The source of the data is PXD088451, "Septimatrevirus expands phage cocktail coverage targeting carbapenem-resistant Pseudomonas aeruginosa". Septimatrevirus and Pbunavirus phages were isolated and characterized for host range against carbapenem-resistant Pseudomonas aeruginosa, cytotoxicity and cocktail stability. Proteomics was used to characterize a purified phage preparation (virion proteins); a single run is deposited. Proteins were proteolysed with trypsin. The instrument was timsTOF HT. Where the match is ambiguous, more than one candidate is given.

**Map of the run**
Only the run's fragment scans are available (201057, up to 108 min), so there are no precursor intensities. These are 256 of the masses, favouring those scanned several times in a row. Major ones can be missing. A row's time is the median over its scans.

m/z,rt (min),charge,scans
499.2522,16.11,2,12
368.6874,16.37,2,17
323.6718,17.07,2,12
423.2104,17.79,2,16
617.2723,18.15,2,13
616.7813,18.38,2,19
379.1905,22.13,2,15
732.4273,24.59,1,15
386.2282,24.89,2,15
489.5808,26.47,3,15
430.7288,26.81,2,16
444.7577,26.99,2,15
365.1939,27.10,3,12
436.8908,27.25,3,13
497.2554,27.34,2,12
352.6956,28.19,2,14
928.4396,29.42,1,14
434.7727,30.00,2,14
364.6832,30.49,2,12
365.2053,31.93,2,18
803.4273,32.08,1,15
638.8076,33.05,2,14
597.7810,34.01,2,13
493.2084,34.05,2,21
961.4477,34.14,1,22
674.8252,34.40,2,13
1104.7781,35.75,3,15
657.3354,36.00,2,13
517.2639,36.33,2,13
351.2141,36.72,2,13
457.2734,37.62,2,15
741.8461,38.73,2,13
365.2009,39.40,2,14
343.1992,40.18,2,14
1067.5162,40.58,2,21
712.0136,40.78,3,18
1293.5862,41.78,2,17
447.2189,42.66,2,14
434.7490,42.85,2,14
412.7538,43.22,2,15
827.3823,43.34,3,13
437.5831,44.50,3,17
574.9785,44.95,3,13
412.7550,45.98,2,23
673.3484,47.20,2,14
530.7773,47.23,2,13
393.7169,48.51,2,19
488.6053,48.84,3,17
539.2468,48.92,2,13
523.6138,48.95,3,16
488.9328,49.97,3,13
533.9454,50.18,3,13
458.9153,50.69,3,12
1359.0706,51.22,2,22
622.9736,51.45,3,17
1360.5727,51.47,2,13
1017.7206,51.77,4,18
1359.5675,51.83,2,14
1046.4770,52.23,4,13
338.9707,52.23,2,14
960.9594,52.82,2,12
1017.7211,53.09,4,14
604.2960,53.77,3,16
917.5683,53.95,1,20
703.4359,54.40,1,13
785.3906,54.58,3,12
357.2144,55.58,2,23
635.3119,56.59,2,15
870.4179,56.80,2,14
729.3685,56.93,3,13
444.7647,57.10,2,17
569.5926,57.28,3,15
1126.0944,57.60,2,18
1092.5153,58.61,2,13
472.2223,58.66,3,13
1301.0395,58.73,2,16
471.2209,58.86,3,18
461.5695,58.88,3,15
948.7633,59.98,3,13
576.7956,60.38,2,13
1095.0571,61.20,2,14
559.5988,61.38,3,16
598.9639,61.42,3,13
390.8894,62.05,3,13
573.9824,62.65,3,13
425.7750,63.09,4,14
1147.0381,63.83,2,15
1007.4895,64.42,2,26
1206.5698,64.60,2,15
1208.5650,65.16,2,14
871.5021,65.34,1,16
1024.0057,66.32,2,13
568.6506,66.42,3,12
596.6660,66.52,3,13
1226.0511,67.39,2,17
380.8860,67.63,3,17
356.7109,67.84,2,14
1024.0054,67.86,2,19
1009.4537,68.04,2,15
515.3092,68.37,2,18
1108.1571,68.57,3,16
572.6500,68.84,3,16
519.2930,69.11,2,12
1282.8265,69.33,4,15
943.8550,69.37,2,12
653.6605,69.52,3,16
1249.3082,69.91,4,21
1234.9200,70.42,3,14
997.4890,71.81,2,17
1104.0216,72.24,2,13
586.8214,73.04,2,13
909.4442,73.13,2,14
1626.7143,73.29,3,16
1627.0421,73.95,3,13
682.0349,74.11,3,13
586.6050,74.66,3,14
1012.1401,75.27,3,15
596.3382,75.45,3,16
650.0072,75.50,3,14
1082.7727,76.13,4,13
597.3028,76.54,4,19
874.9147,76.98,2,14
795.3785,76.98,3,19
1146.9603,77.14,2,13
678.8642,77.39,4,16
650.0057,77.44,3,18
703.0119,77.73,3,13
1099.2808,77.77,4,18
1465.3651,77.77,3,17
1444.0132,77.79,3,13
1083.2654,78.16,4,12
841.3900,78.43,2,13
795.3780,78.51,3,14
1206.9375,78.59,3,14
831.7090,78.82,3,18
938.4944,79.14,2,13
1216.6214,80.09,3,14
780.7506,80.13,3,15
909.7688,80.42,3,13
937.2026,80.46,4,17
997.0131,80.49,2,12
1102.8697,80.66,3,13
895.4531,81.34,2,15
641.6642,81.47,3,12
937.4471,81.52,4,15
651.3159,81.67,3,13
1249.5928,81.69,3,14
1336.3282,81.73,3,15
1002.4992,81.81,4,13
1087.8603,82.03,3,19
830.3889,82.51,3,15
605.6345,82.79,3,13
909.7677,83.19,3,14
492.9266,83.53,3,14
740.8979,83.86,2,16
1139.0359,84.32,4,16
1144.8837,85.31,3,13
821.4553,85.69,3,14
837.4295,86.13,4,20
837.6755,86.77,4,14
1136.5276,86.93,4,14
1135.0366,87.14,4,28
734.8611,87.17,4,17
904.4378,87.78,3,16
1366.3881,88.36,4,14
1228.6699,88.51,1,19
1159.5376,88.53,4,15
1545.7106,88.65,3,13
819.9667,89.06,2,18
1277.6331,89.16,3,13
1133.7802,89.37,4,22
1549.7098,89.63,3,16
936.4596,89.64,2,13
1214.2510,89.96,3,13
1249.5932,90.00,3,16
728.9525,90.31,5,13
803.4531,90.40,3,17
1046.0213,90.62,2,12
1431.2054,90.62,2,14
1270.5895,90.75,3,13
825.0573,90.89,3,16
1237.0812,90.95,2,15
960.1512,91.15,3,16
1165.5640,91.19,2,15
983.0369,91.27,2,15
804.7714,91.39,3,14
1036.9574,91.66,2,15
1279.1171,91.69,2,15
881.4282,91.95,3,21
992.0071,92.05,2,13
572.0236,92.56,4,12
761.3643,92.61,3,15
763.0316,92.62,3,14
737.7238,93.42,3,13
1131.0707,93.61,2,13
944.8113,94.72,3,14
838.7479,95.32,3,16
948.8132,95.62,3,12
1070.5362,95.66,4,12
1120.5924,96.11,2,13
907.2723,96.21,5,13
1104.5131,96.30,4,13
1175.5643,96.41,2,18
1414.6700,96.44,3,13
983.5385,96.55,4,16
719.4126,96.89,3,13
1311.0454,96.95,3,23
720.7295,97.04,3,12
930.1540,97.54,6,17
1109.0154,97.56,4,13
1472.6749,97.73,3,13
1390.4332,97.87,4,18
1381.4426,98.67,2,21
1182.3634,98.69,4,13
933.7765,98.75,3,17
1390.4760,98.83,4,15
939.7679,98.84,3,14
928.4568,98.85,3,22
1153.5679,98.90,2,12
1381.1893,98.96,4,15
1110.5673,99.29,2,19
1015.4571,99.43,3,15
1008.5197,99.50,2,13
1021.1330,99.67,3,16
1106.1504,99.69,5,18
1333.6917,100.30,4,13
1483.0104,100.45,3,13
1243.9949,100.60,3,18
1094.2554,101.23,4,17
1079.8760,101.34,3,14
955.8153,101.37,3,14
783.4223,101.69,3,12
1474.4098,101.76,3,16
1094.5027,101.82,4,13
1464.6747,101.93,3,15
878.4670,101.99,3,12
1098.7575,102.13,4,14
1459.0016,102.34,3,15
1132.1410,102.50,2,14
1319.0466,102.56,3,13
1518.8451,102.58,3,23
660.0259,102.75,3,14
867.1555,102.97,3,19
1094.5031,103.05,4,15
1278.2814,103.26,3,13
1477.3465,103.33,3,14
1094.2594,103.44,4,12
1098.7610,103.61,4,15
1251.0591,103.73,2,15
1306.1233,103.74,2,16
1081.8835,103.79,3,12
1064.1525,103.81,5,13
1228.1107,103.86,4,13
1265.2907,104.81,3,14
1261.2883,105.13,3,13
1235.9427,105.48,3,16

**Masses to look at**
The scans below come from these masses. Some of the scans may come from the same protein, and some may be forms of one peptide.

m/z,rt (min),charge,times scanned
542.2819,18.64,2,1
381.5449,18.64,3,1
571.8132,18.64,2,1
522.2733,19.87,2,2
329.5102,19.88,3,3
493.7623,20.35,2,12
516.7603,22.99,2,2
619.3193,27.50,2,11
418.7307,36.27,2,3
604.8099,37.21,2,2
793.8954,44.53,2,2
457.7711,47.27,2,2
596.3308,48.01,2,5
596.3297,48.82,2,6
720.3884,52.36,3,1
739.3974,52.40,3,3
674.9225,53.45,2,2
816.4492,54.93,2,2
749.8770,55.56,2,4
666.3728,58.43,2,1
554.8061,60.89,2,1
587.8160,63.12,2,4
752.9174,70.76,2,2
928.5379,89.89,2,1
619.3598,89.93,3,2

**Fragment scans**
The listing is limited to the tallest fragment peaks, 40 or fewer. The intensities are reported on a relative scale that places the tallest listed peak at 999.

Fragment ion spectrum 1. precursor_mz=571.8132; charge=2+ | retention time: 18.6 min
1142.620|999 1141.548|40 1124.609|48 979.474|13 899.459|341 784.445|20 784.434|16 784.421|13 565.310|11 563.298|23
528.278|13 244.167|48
Peak identities:
244.167: y2 +PK
528.278: b4
784.434: b7 +AGK
899.459: b8 +D
979.474: b9-17
563.298: precursor-17^2+
1142.620: precursor
Ranking:
1. REIEAGKDPK (90%)
Source protein: Virion protein (A0A6M4B7U4, Pseudomonas phage Epa15)

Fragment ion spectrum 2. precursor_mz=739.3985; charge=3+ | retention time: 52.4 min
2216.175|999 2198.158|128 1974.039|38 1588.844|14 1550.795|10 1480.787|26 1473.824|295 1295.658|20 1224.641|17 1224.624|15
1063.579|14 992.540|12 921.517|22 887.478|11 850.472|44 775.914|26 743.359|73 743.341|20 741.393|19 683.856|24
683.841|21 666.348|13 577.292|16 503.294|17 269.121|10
Peak identities:
503.294: y4
666.348: y5 +Y
850.472: y7 +IA
921.517: y8 +A
992.540: y9 +A
1063.579: y10 +A
1473.824: y13 +PK[+57.0215]Q
1588.844: y14 +D
887.478: y16^2+ +GK
1974.039: y18 +EA
743.359: b7
577.292: b10^2+ +PK[+57.0215]Q
1224.624: b11 +A
1295.658: b12 +A
683.856: b13^2+ +A
1550.795: b15 +IA
775.914: b15^2+
2216.175: precursor
Ranking:
1. EIEAGKDPK[+57.0215]QAAAIAYSIQR (70%)
Source protein: Virion protein (A0A6M4B7U4, Pseudomonas phage Epa15), if the peptide is right

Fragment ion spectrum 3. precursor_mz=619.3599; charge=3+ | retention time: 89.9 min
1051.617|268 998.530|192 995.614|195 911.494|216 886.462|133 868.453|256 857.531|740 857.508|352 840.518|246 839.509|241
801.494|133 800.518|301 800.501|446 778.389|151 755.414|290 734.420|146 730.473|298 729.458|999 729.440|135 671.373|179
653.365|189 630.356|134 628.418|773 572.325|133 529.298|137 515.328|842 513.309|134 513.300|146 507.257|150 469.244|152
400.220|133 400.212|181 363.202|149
Peak identities:
515.328: y4
628.418: y5 +I
729.458: y6 +T
800.501: y7 +A
857.531: y8 +G
400.220: b5
513.300: b6 +L
671.373: b8 +TG
886.462: b11 +AGS
839.509: y8-18
653.365: b8-18
868.453: b11-18
840.518: y8-18 isotope
Ranking:
1. GATGLLTGAGSLGATINLIR (90%)

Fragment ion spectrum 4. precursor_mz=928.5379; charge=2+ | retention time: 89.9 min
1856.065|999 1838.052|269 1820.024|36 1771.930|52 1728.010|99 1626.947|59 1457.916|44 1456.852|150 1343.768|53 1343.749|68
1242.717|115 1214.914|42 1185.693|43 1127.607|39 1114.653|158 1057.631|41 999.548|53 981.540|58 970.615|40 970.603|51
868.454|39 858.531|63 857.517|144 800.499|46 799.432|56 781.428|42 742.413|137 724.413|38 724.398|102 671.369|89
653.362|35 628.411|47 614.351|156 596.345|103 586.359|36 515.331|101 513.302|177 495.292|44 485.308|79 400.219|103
The same neutral mass as scan 3, in a different charge state and at about the same time. Recurring here: scan 3's b5, b6, b8, y4, y5, y7 and y8.
Peak identities:
515.331: y4
628.411: y5 +I
800.499: y7 +AT
857.517: y8 +G
970.603: y9 +L
1057.631: y10 +S
1114.653: y11 +G
1185.693: y12 +A
1242.717: y13 +G
1343.768: y14 +T
1456.852: y15 +L
1626.947: y17 +GL
1728.010: y18 +T
400.219: b5
513.302: b6 +L
614.351: b7 +T
671.369: b8 +G
742.413: b9 +A
799.432: b10 +G
999.548: b12 +SL
1127.607: b14 +GA
495.292: b6-18
596.345: b7-18
653.362: b8-18
724.398: b9-18
781.428: b10-18
868.454: b11-18
981.540: b12-18
485.308: a6
586.359: a7
1856.065: precursor
Ranking:
1. GATGLLTGAGSLGATINLIR (99%)

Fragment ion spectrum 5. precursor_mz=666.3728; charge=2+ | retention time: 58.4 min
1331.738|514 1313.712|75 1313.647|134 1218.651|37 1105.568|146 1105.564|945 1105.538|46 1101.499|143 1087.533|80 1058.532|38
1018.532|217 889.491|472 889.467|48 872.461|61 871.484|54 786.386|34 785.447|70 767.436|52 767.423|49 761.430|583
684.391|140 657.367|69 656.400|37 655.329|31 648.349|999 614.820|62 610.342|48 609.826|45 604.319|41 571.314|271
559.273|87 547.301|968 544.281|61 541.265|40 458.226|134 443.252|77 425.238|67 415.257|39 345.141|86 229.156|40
Peak identities:
547.301: y4
648.349: y5 +T
761.430: y6 +I
889.491: y7 +Q
1018.532: y8 +E
1105.564: y9 +S
1218.651: y10 +I
609.826: y10^2+
443.252: b4
571.314: b5 +Q
684.391: b6 +I
785.447: b7 +T
871.484: y7-18
872.461: y7-17
544.281: y9-18^2+
425.238: b4-18
767.436: b7-18
415.257: a4
656.400: a6
657.367: precursor-18^2+
1331.738: precursor
345.141: internal-SEQ
458.226: internal-ISEQ
Ranking:
1. IISEQITPQFR (99%)

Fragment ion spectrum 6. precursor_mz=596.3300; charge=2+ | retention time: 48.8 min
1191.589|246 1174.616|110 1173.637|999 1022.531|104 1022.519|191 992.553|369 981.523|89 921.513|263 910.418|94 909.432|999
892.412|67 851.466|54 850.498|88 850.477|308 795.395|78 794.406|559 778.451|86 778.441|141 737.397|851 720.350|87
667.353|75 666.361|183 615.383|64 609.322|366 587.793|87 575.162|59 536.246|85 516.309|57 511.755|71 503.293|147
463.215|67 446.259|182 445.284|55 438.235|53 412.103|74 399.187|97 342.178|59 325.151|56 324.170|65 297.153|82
Peak identities:
503.293: y4
666.361: y5 +Y
737.397: y6 +A
850.477: y7 +I
921.513: y8 +A
992.553: y9 +A
342.178: b4
324.170: b4-18
325.151: b4-17
438.235: b5-17
Ranking:
1. QAAAIAYSIQR (99%)
Source protein: Virion protein (A0A6M4B7U4, Pseudomonas phage Epa15)

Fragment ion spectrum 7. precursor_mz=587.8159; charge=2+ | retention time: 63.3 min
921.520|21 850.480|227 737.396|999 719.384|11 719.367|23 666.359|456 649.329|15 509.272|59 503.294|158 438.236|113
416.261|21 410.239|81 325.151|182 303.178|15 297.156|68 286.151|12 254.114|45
Compared with scan 6, the neutral mass is about 17.03 Da lighter. Recurring here: that scan's y4, y5, y6, y7 and y8. Moved by the same mass: scan 6's b4 to 325.151.
Peak identities:
303.178: y2 +QR
416.261: y3 +I
503.294: y4 +S
666.359: y5 +Y
737.396: y6 +A
850.480: y7 +I
921.520: y8 +A
254.114: b3 +[-17.0265]-QAA
325.151: b4 +A
438.236: b5 +I
509.272: b6 +A
286.151: y2-17
649.329: y5-17
719.384: y6-18
297.156: a4
410.239: a5
Ranking:
1. [-17.0265]-QAAAIAYSIQR (99%)
Source protein: Virion protein (A0A6M4B7U4, Pseudomonas phage Epa15)

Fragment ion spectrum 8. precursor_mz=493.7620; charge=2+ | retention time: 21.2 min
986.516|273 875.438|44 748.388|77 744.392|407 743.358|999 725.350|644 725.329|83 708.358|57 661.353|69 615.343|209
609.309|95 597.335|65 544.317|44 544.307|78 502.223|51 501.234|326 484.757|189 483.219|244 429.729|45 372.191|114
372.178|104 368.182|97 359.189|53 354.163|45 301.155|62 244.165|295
Relative to scan 1, the neutral mass is about 156.10 Da lighter. The peaks in common include scan 1's y2. Moved by the same mass: that scan's b4 to 372.178 (b3 here), b8 to 743.358 (b7 here).
Peak identities:
244.165: y2 +PK
359.189: y3 +D
544.307: y5 +GK
615.343: y6 +A
744.392: y7 +E
372.178: b3 +EIE
743.358: b7
597.335: y6-18
354.163: b3-18
725.350: b7-18
484.757: precursor-18^2+
986.516: precursor
Ranking:
1. EIEAGKDPK (99%)
Source protein: Virion protein (A0A6M4B7U4, Pseudomonas phage Epa15)

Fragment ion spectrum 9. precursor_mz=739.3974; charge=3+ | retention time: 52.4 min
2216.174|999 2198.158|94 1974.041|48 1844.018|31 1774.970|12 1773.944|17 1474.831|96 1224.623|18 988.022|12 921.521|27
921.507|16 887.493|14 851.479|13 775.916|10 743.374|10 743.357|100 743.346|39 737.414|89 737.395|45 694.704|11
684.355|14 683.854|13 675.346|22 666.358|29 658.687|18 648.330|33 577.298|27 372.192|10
Peak identities:
666.358: y5
737.395: y6 +A
921.521: y8 +AI
737.414: y13^2+
887.493: y16^2+ +GKD
1974.041: y18 +EA
658.687: y18^3+
743.357: b7
577.298: b10^2+ +PK[+57.0215]Q
1224.623: b11 +A
648.330: b12^2+ +A
683.854: b13^2+ +A
775.916: b15^2+ +IA
675.346: b13-17^2+
2216.174: precursor
684.355: b13^2+ isotope
Ranking:
1. EIEAGKDPK[+57.0215]QAAAIAYSIQR (40%)
Source protein: Virion protein (A0A6M4B7U4, Pseudomonas phage Epa15), if the peptide is right

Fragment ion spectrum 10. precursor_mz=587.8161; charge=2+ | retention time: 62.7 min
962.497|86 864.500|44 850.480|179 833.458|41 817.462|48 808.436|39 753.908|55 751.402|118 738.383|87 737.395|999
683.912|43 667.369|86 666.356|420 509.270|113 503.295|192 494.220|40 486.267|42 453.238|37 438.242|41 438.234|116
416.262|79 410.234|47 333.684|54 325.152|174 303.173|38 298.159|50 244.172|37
Same precursor as scan 7. Recurring here: that scan's b5, b6, y2, y3, y4, y5, y6 and y7.
Peak identities:
303.173: y2 +QR
416.262: y3 +I
503.295: y4 +S
666.356: y5 +Y
333.684: y5^2+
737.395: y6 +A
850.480: y7 +I
325.152: b4
438.234: b5 +I
509.270: b6 +A
486.267: y4-17
833.458: y7-17
Ranking:
1. [-17.0265]-QAAAIAYSIQR (99%)
Source protein: Virion protein (A0A6M4B7U4, Pseudomonas phage Epa15)

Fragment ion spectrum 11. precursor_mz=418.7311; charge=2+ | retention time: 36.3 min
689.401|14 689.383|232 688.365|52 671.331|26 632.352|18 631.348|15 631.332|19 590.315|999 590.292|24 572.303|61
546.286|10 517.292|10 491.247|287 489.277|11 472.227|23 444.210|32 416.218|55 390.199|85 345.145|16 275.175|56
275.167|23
Peak identities:
275.175: y3 +GAK
390.199: y4 +D
491.247: y5 +T
590.315: y6 +V
689.383: y7 +V
572.303: y6-18
Ranking:
1. FVVTDGAK (99%)

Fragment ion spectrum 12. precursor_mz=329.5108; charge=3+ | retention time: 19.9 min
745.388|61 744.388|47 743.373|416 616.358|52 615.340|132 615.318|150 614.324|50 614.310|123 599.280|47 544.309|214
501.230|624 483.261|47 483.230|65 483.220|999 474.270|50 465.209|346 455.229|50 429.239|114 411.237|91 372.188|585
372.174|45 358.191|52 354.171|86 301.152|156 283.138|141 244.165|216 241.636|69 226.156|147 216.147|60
Same neutral mass as scan 8, in a different charge state. The peaks in common include that scan's b3, y2, y5, y6 and y7.
Peak identities:
244.165: y2 +PK
544.309: y5 +GKD
615.340: y6 +A
744.388: y7 +E
429.239: y8^2+ +I
372.174: b3 +EIE
226.156: y2-18
301.152: internal-GKD
372.188: internal-AGKD
Ranking:
1. EIEAGKDPK (99%)
Source protein: Virion protein (A0A6M4B7U4, Pseudomonas phage Epa15)

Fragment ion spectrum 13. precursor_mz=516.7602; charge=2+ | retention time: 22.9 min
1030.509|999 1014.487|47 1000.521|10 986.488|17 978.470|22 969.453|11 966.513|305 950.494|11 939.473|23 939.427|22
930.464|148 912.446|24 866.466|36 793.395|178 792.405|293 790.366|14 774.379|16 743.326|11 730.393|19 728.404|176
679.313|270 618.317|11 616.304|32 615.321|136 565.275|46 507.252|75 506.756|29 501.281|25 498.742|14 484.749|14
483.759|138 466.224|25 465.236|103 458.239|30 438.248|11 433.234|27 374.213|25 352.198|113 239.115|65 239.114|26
Peak identities: -
Ranking: unassigned

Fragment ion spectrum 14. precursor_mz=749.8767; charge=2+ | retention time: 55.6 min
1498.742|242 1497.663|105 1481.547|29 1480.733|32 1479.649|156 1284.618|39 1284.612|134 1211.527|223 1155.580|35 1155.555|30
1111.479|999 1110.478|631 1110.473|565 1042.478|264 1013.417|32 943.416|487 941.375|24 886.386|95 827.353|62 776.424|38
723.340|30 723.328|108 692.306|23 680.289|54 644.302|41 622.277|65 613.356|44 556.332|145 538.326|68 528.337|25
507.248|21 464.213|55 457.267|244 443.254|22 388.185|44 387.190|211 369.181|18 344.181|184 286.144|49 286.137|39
Peak identities:
507.248: y5
622.277: y6 +D
723.328: y7 +T
886.386: y8 +Y
943.416: y9 +G
1042.478: y10 +V
1155.555: y11 +I
1284.612: y12 +E
344.181: b3 +TIE
457.267: b4 +I
556.332: b5 +V
613.356: b6 +G
776.424: b7 +Y
538.326: b5-18
528.337: a5
1498.742: precursor
Ranking:
1. TIEIVGYTDSTGSR (99%)

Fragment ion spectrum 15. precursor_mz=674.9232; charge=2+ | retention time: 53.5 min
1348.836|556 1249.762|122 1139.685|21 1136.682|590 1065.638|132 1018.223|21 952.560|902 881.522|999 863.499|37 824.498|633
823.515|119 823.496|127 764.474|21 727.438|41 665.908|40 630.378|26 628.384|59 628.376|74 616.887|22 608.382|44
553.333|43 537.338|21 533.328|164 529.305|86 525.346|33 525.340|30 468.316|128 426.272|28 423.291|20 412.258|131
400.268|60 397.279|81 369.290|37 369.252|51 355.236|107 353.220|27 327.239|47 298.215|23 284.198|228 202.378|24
Peak identities:
400.268: y3 +KPR
529.305: y4 +E
628.376: y5 +V
727.438: y6 +V
824.498: y7 +P
881.522: y8 +G
952.560: y9 +A
1065.638: y10 +L
533.328: y10^2+
1136.682: y11 +A
1249.762: y12 +I
284.198: b3 +VIA
397.279: b4 +L
468.316: b5 +A
525.340: b6 +G
863.499: y8-18
665.908: precursor-18^2+
1348.836: precursor
298.215: internal-IAL
353.220: internal-GPVV
369.252: internal-IALA
553.333: internal-PVVEK
Ranking:
1. VIALAGPVVEKPR (99%)

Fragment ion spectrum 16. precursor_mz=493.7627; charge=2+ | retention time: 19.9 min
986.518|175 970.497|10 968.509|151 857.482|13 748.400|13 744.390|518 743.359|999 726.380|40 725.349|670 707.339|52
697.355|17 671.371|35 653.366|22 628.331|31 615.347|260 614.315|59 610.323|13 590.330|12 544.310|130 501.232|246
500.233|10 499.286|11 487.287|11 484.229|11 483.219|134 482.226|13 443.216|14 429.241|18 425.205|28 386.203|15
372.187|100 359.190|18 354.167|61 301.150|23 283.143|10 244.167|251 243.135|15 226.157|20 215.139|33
The same neutral mass as scan 12, at another charge and at about the same time. Recurring here: that scan's y2, y5, y6, y7 and y8^2+.
Peak identities:
244.167: y2 +PK
359.190: y3 +D
487.287: y4 +K
544.310: y5 +G
615.347: y6 +A
744.390: y7 +E
857.482: y8 +I
429.241: y8^2+
243.135: b2 +EI
443.216: b4 +EA
500.233: b5 +G
628.331: b6 +K
743.359: b7 +D
372.187: b7^2+
226.157: y2-18
726.380: y7-18
354.167: b3-18
425.205: b4-18
482.226: b5-18
610.323: b6-18
725.349: b7-18
215.139: a2
986.518: precursor
301.150: internal-GKD
386.203: internal-EAGK
Ranking:
1. EIEAGKDPK (99%)
Source protein: Virion protein (A0A6M4B7U4, Pseudomonas phage Epa15)

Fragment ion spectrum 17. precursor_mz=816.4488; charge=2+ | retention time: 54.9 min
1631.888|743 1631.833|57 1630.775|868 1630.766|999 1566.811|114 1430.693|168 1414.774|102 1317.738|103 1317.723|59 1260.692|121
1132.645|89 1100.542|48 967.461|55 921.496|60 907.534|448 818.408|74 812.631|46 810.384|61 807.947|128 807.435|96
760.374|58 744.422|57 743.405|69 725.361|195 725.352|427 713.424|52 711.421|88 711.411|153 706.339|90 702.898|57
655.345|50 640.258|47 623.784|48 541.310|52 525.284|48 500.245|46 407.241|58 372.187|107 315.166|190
Peak identities:
315.166: y3 +PAQ
372.187: y4 +G
500.245: y5 +Q
725.361: y8 +PGA
711.411: b6
907.534: b8 +PV
1132.645: b11 +PGA
1260.692: b12 +Q
1317.723: b13 +G
1414.774: b14 +P
743.405: b15^2+ +A
807.435: precursor-18^2+
1631.888: precursor
Ranking:
1. VEVNLRPVPGAQGPAQ (90%)

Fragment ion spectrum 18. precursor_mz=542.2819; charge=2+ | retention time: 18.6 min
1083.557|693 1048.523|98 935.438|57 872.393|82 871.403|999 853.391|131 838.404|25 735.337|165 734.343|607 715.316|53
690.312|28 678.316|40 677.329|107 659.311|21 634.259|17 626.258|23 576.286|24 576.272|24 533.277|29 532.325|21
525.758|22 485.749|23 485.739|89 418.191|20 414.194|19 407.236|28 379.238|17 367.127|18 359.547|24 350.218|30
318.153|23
Peak identities:
576.272: y5
677.329: y6 +T
734.343: y7 +G
871.403: y8 +H
485.739: y9^2+ +V
350.218: b3 +LVH
407.236: b4 +G
838.404: b8
659.311: y6-18
853.391: y8-18
533.277: precursor-18^2+
1083.557: precursor
Ranking:
1. LVHGTSNEAR (99%)
Source protein: Virion protein (A0A6M4B7U4, Pseudomonas phage Epa15)

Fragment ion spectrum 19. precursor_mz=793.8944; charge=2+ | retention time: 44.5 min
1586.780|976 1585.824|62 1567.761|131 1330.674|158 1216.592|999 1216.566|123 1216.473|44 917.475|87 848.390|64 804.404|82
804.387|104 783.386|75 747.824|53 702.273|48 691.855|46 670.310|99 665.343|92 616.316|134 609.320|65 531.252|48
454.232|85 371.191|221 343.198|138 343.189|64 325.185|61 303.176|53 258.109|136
Peak identities:
303.176: y2 +QR
616.316: y5 +GQQ
804.404: y7 +ST
917.475: y8 +L
1216.592: y11 +PSD
665.343: y12^2+ +L
258.109: b3 +GEA
371.191: b4 +L
670.310: b7 +PSD
783.386: b8 +L
691.855: y13-18^2+
343.198: a4
1586.780: precursor
Ranking:
1. GEALPSDLSTGQQQR (90%)

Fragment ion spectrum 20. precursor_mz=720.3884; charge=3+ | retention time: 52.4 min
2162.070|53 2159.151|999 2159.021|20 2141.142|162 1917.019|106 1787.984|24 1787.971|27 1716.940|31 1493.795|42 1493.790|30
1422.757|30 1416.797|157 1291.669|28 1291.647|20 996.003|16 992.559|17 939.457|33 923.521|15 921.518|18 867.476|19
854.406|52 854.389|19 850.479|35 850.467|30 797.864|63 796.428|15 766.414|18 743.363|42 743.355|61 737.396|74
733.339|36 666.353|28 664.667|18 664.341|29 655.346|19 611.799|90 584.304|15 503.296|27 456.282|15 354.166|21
Compared with scan 6, the neutral mass is about 967.50 Da heavier. Recurring here: scan 6's y4, y5, y6, y7, y8 and y9.
Peak identities:
503.296: y4
666.353: y5 +Y
737.396: y6 +A
850.479: y7 +I
921.518: y8 +A
992.559: y9 +A
1416.797: y13
766.414: y14^2+ +D
1716.940: y16 +GK
1787.971: y17 +A
1917.019: y18 +E
743.355: b7
584.304: b11^2+
655.346: b13^2+ +AA
1422.757: b14 +I
1493.795: b15 +A
850.467: y16-17^2+
354.166: b3-18
1291.669: b13-18
2159.151: precursor
Ranking:
1. EIEAGKDPKQAAAIAYSIQR (99%)
Source protein: Virion protein (A0A6M4B7U4, Pseudomonas phage Epa15)

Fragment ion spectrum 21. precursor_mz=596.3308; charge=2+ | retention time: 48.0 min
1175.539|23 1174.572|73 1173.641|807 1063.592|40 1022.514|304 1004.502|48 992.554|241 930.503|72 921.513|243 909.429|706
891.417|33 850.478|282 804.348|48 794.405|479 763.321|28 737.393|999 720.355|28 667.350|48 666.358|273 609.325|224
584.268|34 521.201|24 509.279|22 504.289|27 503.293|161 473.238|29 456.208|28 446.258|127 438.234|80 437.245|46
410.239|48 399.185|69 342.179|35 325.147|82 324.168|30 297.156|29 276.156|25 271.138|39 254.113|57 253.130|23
Same precursor as scan 6. Shared peaks include scan 6's b4, y4, y5, y6, y7, y8 and y9.
Peak identities:
503.293: y4
666.358: y5 +Y
737.393: y6 +A
850.478: y7 +I
921.513: y8 +A
992.554: y9 +A
1063.592: y10 +A
271.138: b3 +QAA
342.179: b4 +A
253.130: b3-18
254.113: b3-17
324.168: b4-18
325.147: b4-17
438.234: b5-17
Ranking:
1. QAAAIAYSIQR (99%)
Source protein: Virion protein (A0A6M4B7U4, Pseudomonas phage Epa15)

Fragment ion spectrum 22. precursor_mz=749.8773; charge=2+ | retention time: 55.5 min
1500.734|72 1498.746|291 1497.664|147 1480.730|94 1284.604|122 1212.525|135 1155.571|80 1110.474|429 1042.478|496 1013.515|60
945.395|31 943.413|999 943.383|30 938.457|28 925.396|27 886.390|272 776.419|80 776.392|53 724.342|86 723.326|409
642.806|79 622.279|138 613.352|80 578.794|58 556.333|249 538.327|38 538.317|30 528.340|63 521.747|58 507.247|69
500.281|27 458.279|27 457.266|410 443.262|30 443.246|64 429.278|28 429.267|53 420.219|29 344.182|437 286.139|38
Same precursor as scan 14 and at about the same time. Recurring here: that scan's y5, y6, y7, y8, y9, y10, y11 and y12.
Peak identities:
420.219: y4
507.247: y5 +S
622.279: y6 +D
723.326: y7 +T
886.390: y8 +Y
943.413: y9 +G
1042.478: y10 +V
521.747: y10^2+
1155.571: y11 +I
1284.604: y12 +E
642.806: y12^2+
344.182: b3 +TIE
457.266: b4 +I
556.333: b5 +V
613.352: b6 +G
776.419: b7 +Y
925.396: y9-18
538.327: b5-18
429.267: a4
528.340: a5
1498.746: precursor
Ranking:
1. TIEIVGYTDSTGSR (99%)

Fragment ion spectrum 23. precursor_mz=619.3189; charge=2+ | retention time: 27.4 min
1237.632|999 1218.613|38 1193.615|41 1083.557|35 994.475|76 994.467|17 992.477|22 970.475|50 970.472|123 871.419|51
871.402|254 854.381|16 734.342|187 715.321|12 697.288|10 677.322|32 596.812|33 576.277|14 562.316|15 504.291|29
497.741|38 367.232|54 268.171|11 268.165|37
Against scan 18, the neutral mass is about 154.07 Da heavier. The peaks in common include that scan's y5, y6, y7 and y8. Moved by the same mass: scan 18's b3 to 504.291 (b4 here), b8 to 992.477 (b9 here).
Peak identities:
576.277: y5
677.322: y6 +T
734.342: y7 +G
871.402: y8 +H
970.472: y9 +V
1083.557: y10 +L
268.165: b2 +[+57.0215]-PL
367.232: b3 +V
504.291: b4 +H
992.477: b9
854.381: y8-17
1237.632: precursor
Ranking:
1. [+57.0215]-PLVHGTSNEAR (85%)
Source protein: Virion protein (A0A6M4B7U4, Pseudomonas phage Epa15)

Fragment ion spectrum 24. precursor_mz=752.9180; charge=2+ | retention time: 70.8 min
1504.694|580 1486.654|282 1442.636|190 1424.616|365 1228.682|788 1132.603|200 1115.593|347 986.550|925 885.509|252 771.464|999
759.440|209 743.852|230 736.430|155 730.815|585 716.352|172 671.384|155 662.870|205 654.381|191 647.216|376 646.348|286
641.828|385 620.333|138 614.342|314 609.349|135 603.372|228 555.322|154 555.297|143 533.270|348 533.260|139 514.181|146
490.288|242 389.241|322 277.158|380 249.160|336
Peak identities:
389.241: y3 +ELK
490.288: y4 +T
603.372: y5 +L
771.464: y7 +PA
885.509: y8 +N
986.550: y9 +T
1115.593: y10 +E
1228.682: y11 +I
671.384: y12^2+ +L
277.158: b2 +YL
620.333: b5 +IET
662.870: y12-17^2+
716.352: b6-18
249.160: a2
Ranking:
1. YLIETNPALTELK (99%)

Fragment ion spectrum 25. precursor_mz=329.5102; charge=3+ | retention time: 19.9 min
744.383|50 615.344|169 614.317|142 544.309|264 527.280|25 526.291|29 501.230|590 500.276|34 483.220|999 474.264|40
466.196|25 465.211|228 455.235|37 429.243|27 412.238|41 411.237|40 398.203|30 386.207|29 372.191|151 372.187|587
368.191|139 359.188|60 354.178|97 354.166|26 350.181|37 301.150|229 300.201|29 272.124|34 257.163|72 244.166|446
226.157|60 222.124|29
The same neutral mass as scan 8, in a different charge state. Recurring here: scan 8's y2, y3, y5, y6 and y7.
Peak identities:
244.166: y2 +PK
359.188: y3 +D
544.309: y5 +GK
615.344: y6 +A
744.383: y7 +E
429.243: y8^2+ +I
372.187: b7^2+
226.157: y2-18
526.291: y5-18
527.280: y5-17
354.166: b3-18
301.150: internal-GKD
398.203: internal-GKDP
Ranking:
1. EIEAGKDPK (99%)
Source protein: Virion protein (A0A6M4B7U4, Pseudomonas phage Epa15)

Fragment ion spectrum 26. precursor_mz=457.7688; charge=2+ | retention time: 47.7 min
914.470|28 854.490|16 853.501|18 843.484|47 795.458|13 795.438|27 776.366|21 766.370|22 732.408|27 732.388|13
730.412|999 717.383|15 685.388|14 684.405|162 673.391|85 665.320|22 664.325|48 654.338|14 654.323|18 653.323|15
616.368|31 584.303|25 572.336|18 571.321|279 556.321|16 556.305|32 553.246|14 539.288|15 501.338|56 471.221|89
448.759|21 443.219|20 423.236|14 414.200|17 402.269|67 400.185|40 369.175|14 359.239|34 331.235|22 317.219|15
Peak identities:
331.235: y3 +ALK
402.269: y4 +A
501.338: y5 +V
616.368: y6 +D
673.391: y7 +G
730.412: y8 +G
414.200: b5
584.303: b7 +VA
Ranking:
1. ALGGDVAALK (99%)

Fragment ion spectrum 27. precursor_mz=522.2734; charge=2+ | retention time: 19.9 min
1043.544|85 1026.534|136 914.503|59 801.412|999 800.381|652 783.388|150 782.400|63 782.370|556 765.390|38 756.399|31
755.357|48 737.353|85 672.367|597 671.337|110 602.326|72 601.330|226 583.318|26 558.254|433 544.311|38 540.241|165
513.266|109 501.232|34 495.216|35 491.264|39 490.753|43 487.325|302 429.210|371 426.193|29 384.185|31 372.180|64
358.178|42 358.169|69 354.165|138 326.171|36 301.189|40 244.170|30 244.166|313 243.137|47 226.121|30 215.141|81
Relative to scan 16, this peptide measures about 57.02 Da heavier. Shared peaks include that scan's b2 and y2. Shifted by that mass: that scan's b7 to 800.381, y4 to 544.311, y5 to 601.330, y6 to 672.367, y7 to 801.412.
Peak identities:
244.166: y2 +PK
544.311: y4 +K[+57.0215]D
601.330: y5 +G
672.367: y6 +A
801.412: y7 +E
914.503: y8 +I
243.137: b2 +EI
372.180: b3 +E
800.381: b7
583.318: y5-18
783.388: y7-18
354.165: b3-18
782.370: b7-18
215.141: a2
513.266: precursor-18^2+
1043.544: precursor
429.210: internal-AGK[+57.0215]D
Ranking:
1. EIEAGK[+57.0215]DPK (65%)
2. EIEAGKD[+57.0215]PK (5%)
Too few site-determining ions to place the modification firmly.
Source protein: Virion protein (A0A6M4B7U4, Pseudomonas phage Epa15), if the peptide is right

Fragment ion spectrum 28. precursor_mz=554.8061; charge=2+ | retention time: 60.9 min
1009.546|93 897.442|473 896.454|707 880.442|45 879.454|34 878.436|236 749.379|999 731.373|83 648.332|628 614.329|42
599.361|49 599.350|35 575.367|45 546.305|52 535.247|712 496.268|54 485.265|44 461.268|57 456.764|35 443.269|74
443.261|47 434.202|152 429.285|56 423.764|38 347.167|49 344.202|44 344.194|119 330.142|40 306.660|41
Peak identities:
347.167: y3 +DGR
434.202: y4 +S
535.247: y5 +T
648.332: y6 +I
749.379: y7 +T
896.454: y8 +F
1009.546: y9 +L
461.268: b4
330.142: y3-17
731.373: y7-18
878.436: y8-18
496.268: y9-18^2+
443.269: b4-18
Ranking:
1. VLFTITSDGR (99%)

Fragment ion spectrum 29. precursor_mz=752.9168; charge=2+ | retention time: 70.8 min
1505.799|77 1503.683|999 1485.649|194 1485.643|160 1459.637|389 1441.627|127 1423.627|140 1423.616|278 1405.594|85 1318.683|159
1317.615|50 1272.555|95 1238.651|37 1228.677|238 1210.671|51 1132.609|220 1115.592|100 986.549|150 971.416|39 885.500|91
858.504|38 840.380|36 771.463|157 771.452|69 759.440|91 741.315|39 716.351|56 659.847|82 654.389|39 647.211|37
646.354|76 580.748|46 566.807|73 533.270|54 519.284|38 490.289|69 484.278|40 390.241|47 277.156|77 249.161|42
Same precursor as scan 24 and at about the same time. Recurring here: scan 24's b2, y4, y7, y8, y9, y10 and y11.
Peak identities:
490.289: y4
771.463: y7 +PAL
885.500: y8 +N
986.549: y9 +T
1115.592: y10 +E
1228.677: y11 +I
277.156: b2 +YL
390.241: b3 +I
519.284: b4 +E
1210.671: y11-18
716.351: b6-18
249.161: a2
Ranking:
1. YLIETNPALTELK (99%)

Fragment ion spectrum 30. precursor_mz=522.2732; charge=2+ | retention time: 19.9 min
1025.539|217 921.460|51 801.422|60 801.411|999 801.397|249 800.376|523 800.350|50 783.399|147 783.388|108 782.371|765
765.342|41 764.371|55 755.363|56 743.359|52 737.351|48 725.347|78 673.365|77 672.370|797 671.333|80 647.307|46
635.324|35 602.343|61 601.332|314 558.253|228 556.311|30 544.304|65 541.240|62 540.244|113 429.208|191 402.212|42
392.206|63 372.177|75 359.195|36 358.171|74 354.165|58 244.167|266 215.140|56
Compared with scan 16, the neutral mass is about 57.02 Da heavier. Recurring here: scan 16's y2 and y3. Shifted by that mass: scan 16's b7 to 800.376, y4 to 544.304, y5 to 601.332, y6 to 672.370, y7 to 801.411.
Peak identities:
244.167: y2 +PK
359.195: y3 +D
544.304: y4 +K[+57.0215]
601.332: y5 +G
672.370: y6 +A
801.411: y7 +E
372.177: b3 +EIE
800.376: b7
783.399: y7-18
392.206: y7-18^2+
354.165: b3-18
782.371: b7-18
215.140: a2
358.171: internal-GK[+57.0215]D
429.208: internal-AGK[+57.0215]D
Ranking:
1. EIEAGK[+57.0215]DPK (70%)
Source protein: Virion protein (A0A6M4B7U4, Pseudomonas phage Epa15), if the peptide is right

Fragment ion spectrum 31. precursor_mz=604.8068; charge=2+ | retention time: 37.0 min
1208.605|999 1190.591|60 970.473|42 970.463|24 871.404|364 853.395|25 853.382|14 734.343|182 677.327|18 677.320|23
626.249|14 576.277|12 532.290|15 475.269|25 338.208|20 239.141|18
Compared with scan 23, this peptide measures about 29.02 Da lighter. The peaks in common include scan 23's y5, y6, y7, y8 and y9. Moved by the same mass: scan 23's b2 to 239.141, b3 to 338.208, b4 to 475.269.
Peak identities:
576.277: y5
677.320: y6 +T
734.343: y7 +G
871.404: y8 +H
970.473: y9 +V
239.141: b2 +[+27.9949]-PL
338.208: b3 +V
475.269: b4 +H
532.290: b5 +G
853.395: y8-18
1208.605: precursor
Ranking:
1. [+27.9949]-PLVHGTSNEAR (80%)
Source protein: Virion protein (A0A6M4B7U4, Pseudomonas phage Epa15), if the peptide is right

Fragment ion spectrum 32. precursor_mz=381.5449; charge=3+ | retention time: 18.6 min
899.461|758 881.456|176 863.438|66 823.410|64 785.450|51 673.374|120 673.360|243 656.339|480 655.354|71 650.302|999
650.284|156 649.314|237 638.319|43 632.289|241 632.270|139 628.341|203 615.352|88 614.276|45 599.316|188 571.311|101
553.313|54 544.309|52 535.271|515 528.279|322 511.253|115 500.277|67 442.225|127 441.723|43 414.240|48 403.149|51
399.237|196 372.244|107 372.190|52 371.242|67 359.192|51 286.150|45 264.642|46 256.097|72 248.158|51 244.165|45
Same neutral mass as scan 1, in a different charge state and at about the same time. Shared peaks include scan 1's b4, b8 and y2.
Peak identities:
244.165: y2 +PK
359.192: y3 +D
544.309: y5 +GK
615.352: y6 +A
286.150: b2 +RE
399.237: b3 +I
528.279: b4 +E
264.642: b4^2+
599.316: b5 +A
656.339: b6 +G
899.461: b8 +KD
511.253: b4-17
638.319: b6-18
881.456: b8-18
441.723: b8-17^2+
371.242: a3
628.341: a6
372.190: internal-AGKD
Ranking:
1. REIEAGKDPK (99%)
Source protein: Virion protein (A0A6M4B7U4, Pseudomonas phage Epa15)

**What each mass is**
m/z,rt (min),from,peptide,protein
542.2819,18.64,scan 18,LVHGTSNEAR,Virion protein (A0A6M4B7U4)
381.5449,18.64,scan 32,REIEAGKDPK,Virion protein (A0A6M4B7U4)
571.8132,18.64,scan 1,REIEAGKDPK,Virion protein (A0A6M4B7U4)
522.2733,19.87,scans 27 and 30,EIEAGK[+57.0215]DPK (uncertain),"Virion protein (A0A6M4B7U4), if the peptide is right"
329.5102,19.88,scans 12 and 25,EIEAGKDPK,Virion protein (A0A6M4B7U4)
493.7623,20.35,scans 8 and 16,EIEAGKDPK,Virion protein (A0A6M4B7U4)
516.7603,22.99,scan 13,unassigned,-
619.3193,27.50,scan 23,[+57.0215]-PLVHGTSNEAR,Virion protein (A0A6M4B7U4)
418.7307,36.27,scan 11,FVVTDGAK,-
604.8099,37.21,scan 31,[+27.9949]-PLVHGTSNEAR (uncertain),"Virion protein (A0A6M4B7U4), if the peptide is right"
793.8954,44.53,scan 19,GEALPSDLSTGQQQR,-
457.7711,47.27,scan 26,ALGGDVAALK,-
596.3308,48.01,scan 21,QAAAIAYSIQR,Virion protein (A0A6M4B7U4)
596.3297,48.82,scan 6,QAAAIAYSIQR,Virion protein (A0A6M4B7U4)
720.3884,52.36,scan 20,EIEAGKDPKQAAAIAYSIQR,Virion protein (A0A6M4B7U4)
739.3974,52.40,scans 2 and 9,EIEAGKDPK[+57.0215]QAAAIAYSIQR (uncertain),"Virion protein (A0A6M4B7U4), if the peptide is right"
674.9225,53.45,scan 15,VIALAGPVVEKPR,-
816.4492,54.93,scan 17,VEVNLRPVPGAQGPAQ,-
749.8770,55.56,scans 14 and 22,TIEIVGYTDSTGSR,-
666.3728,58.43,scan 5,IISEQITPQFR,-
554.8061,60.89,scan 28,VLFTITSDGR,-
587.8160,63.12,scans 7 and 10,[-17.0265]-QAAAIAYSIQR,Virion protein (A0A6M4B7U4)
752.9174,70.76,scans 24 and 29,YLIETNPALTELK,-
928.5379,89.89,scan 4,GATGLLTGAGSLGATINLIR,-
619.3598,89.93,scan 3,GATGLLTGAGSLGATINLIR,-

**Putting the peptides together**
- Scans 1, 6, 7, 8, 10, 12, 16, 18, 20, 21, 23, 25 and 32: 6 peptides of Virion protein (A0A6M4B7U4, Pseudomonas phage Epa15). These scans cover residues 2-12 and 18-38 of its 68 residues. Scans 2, 9, 27, 30 and 31 may belong here too.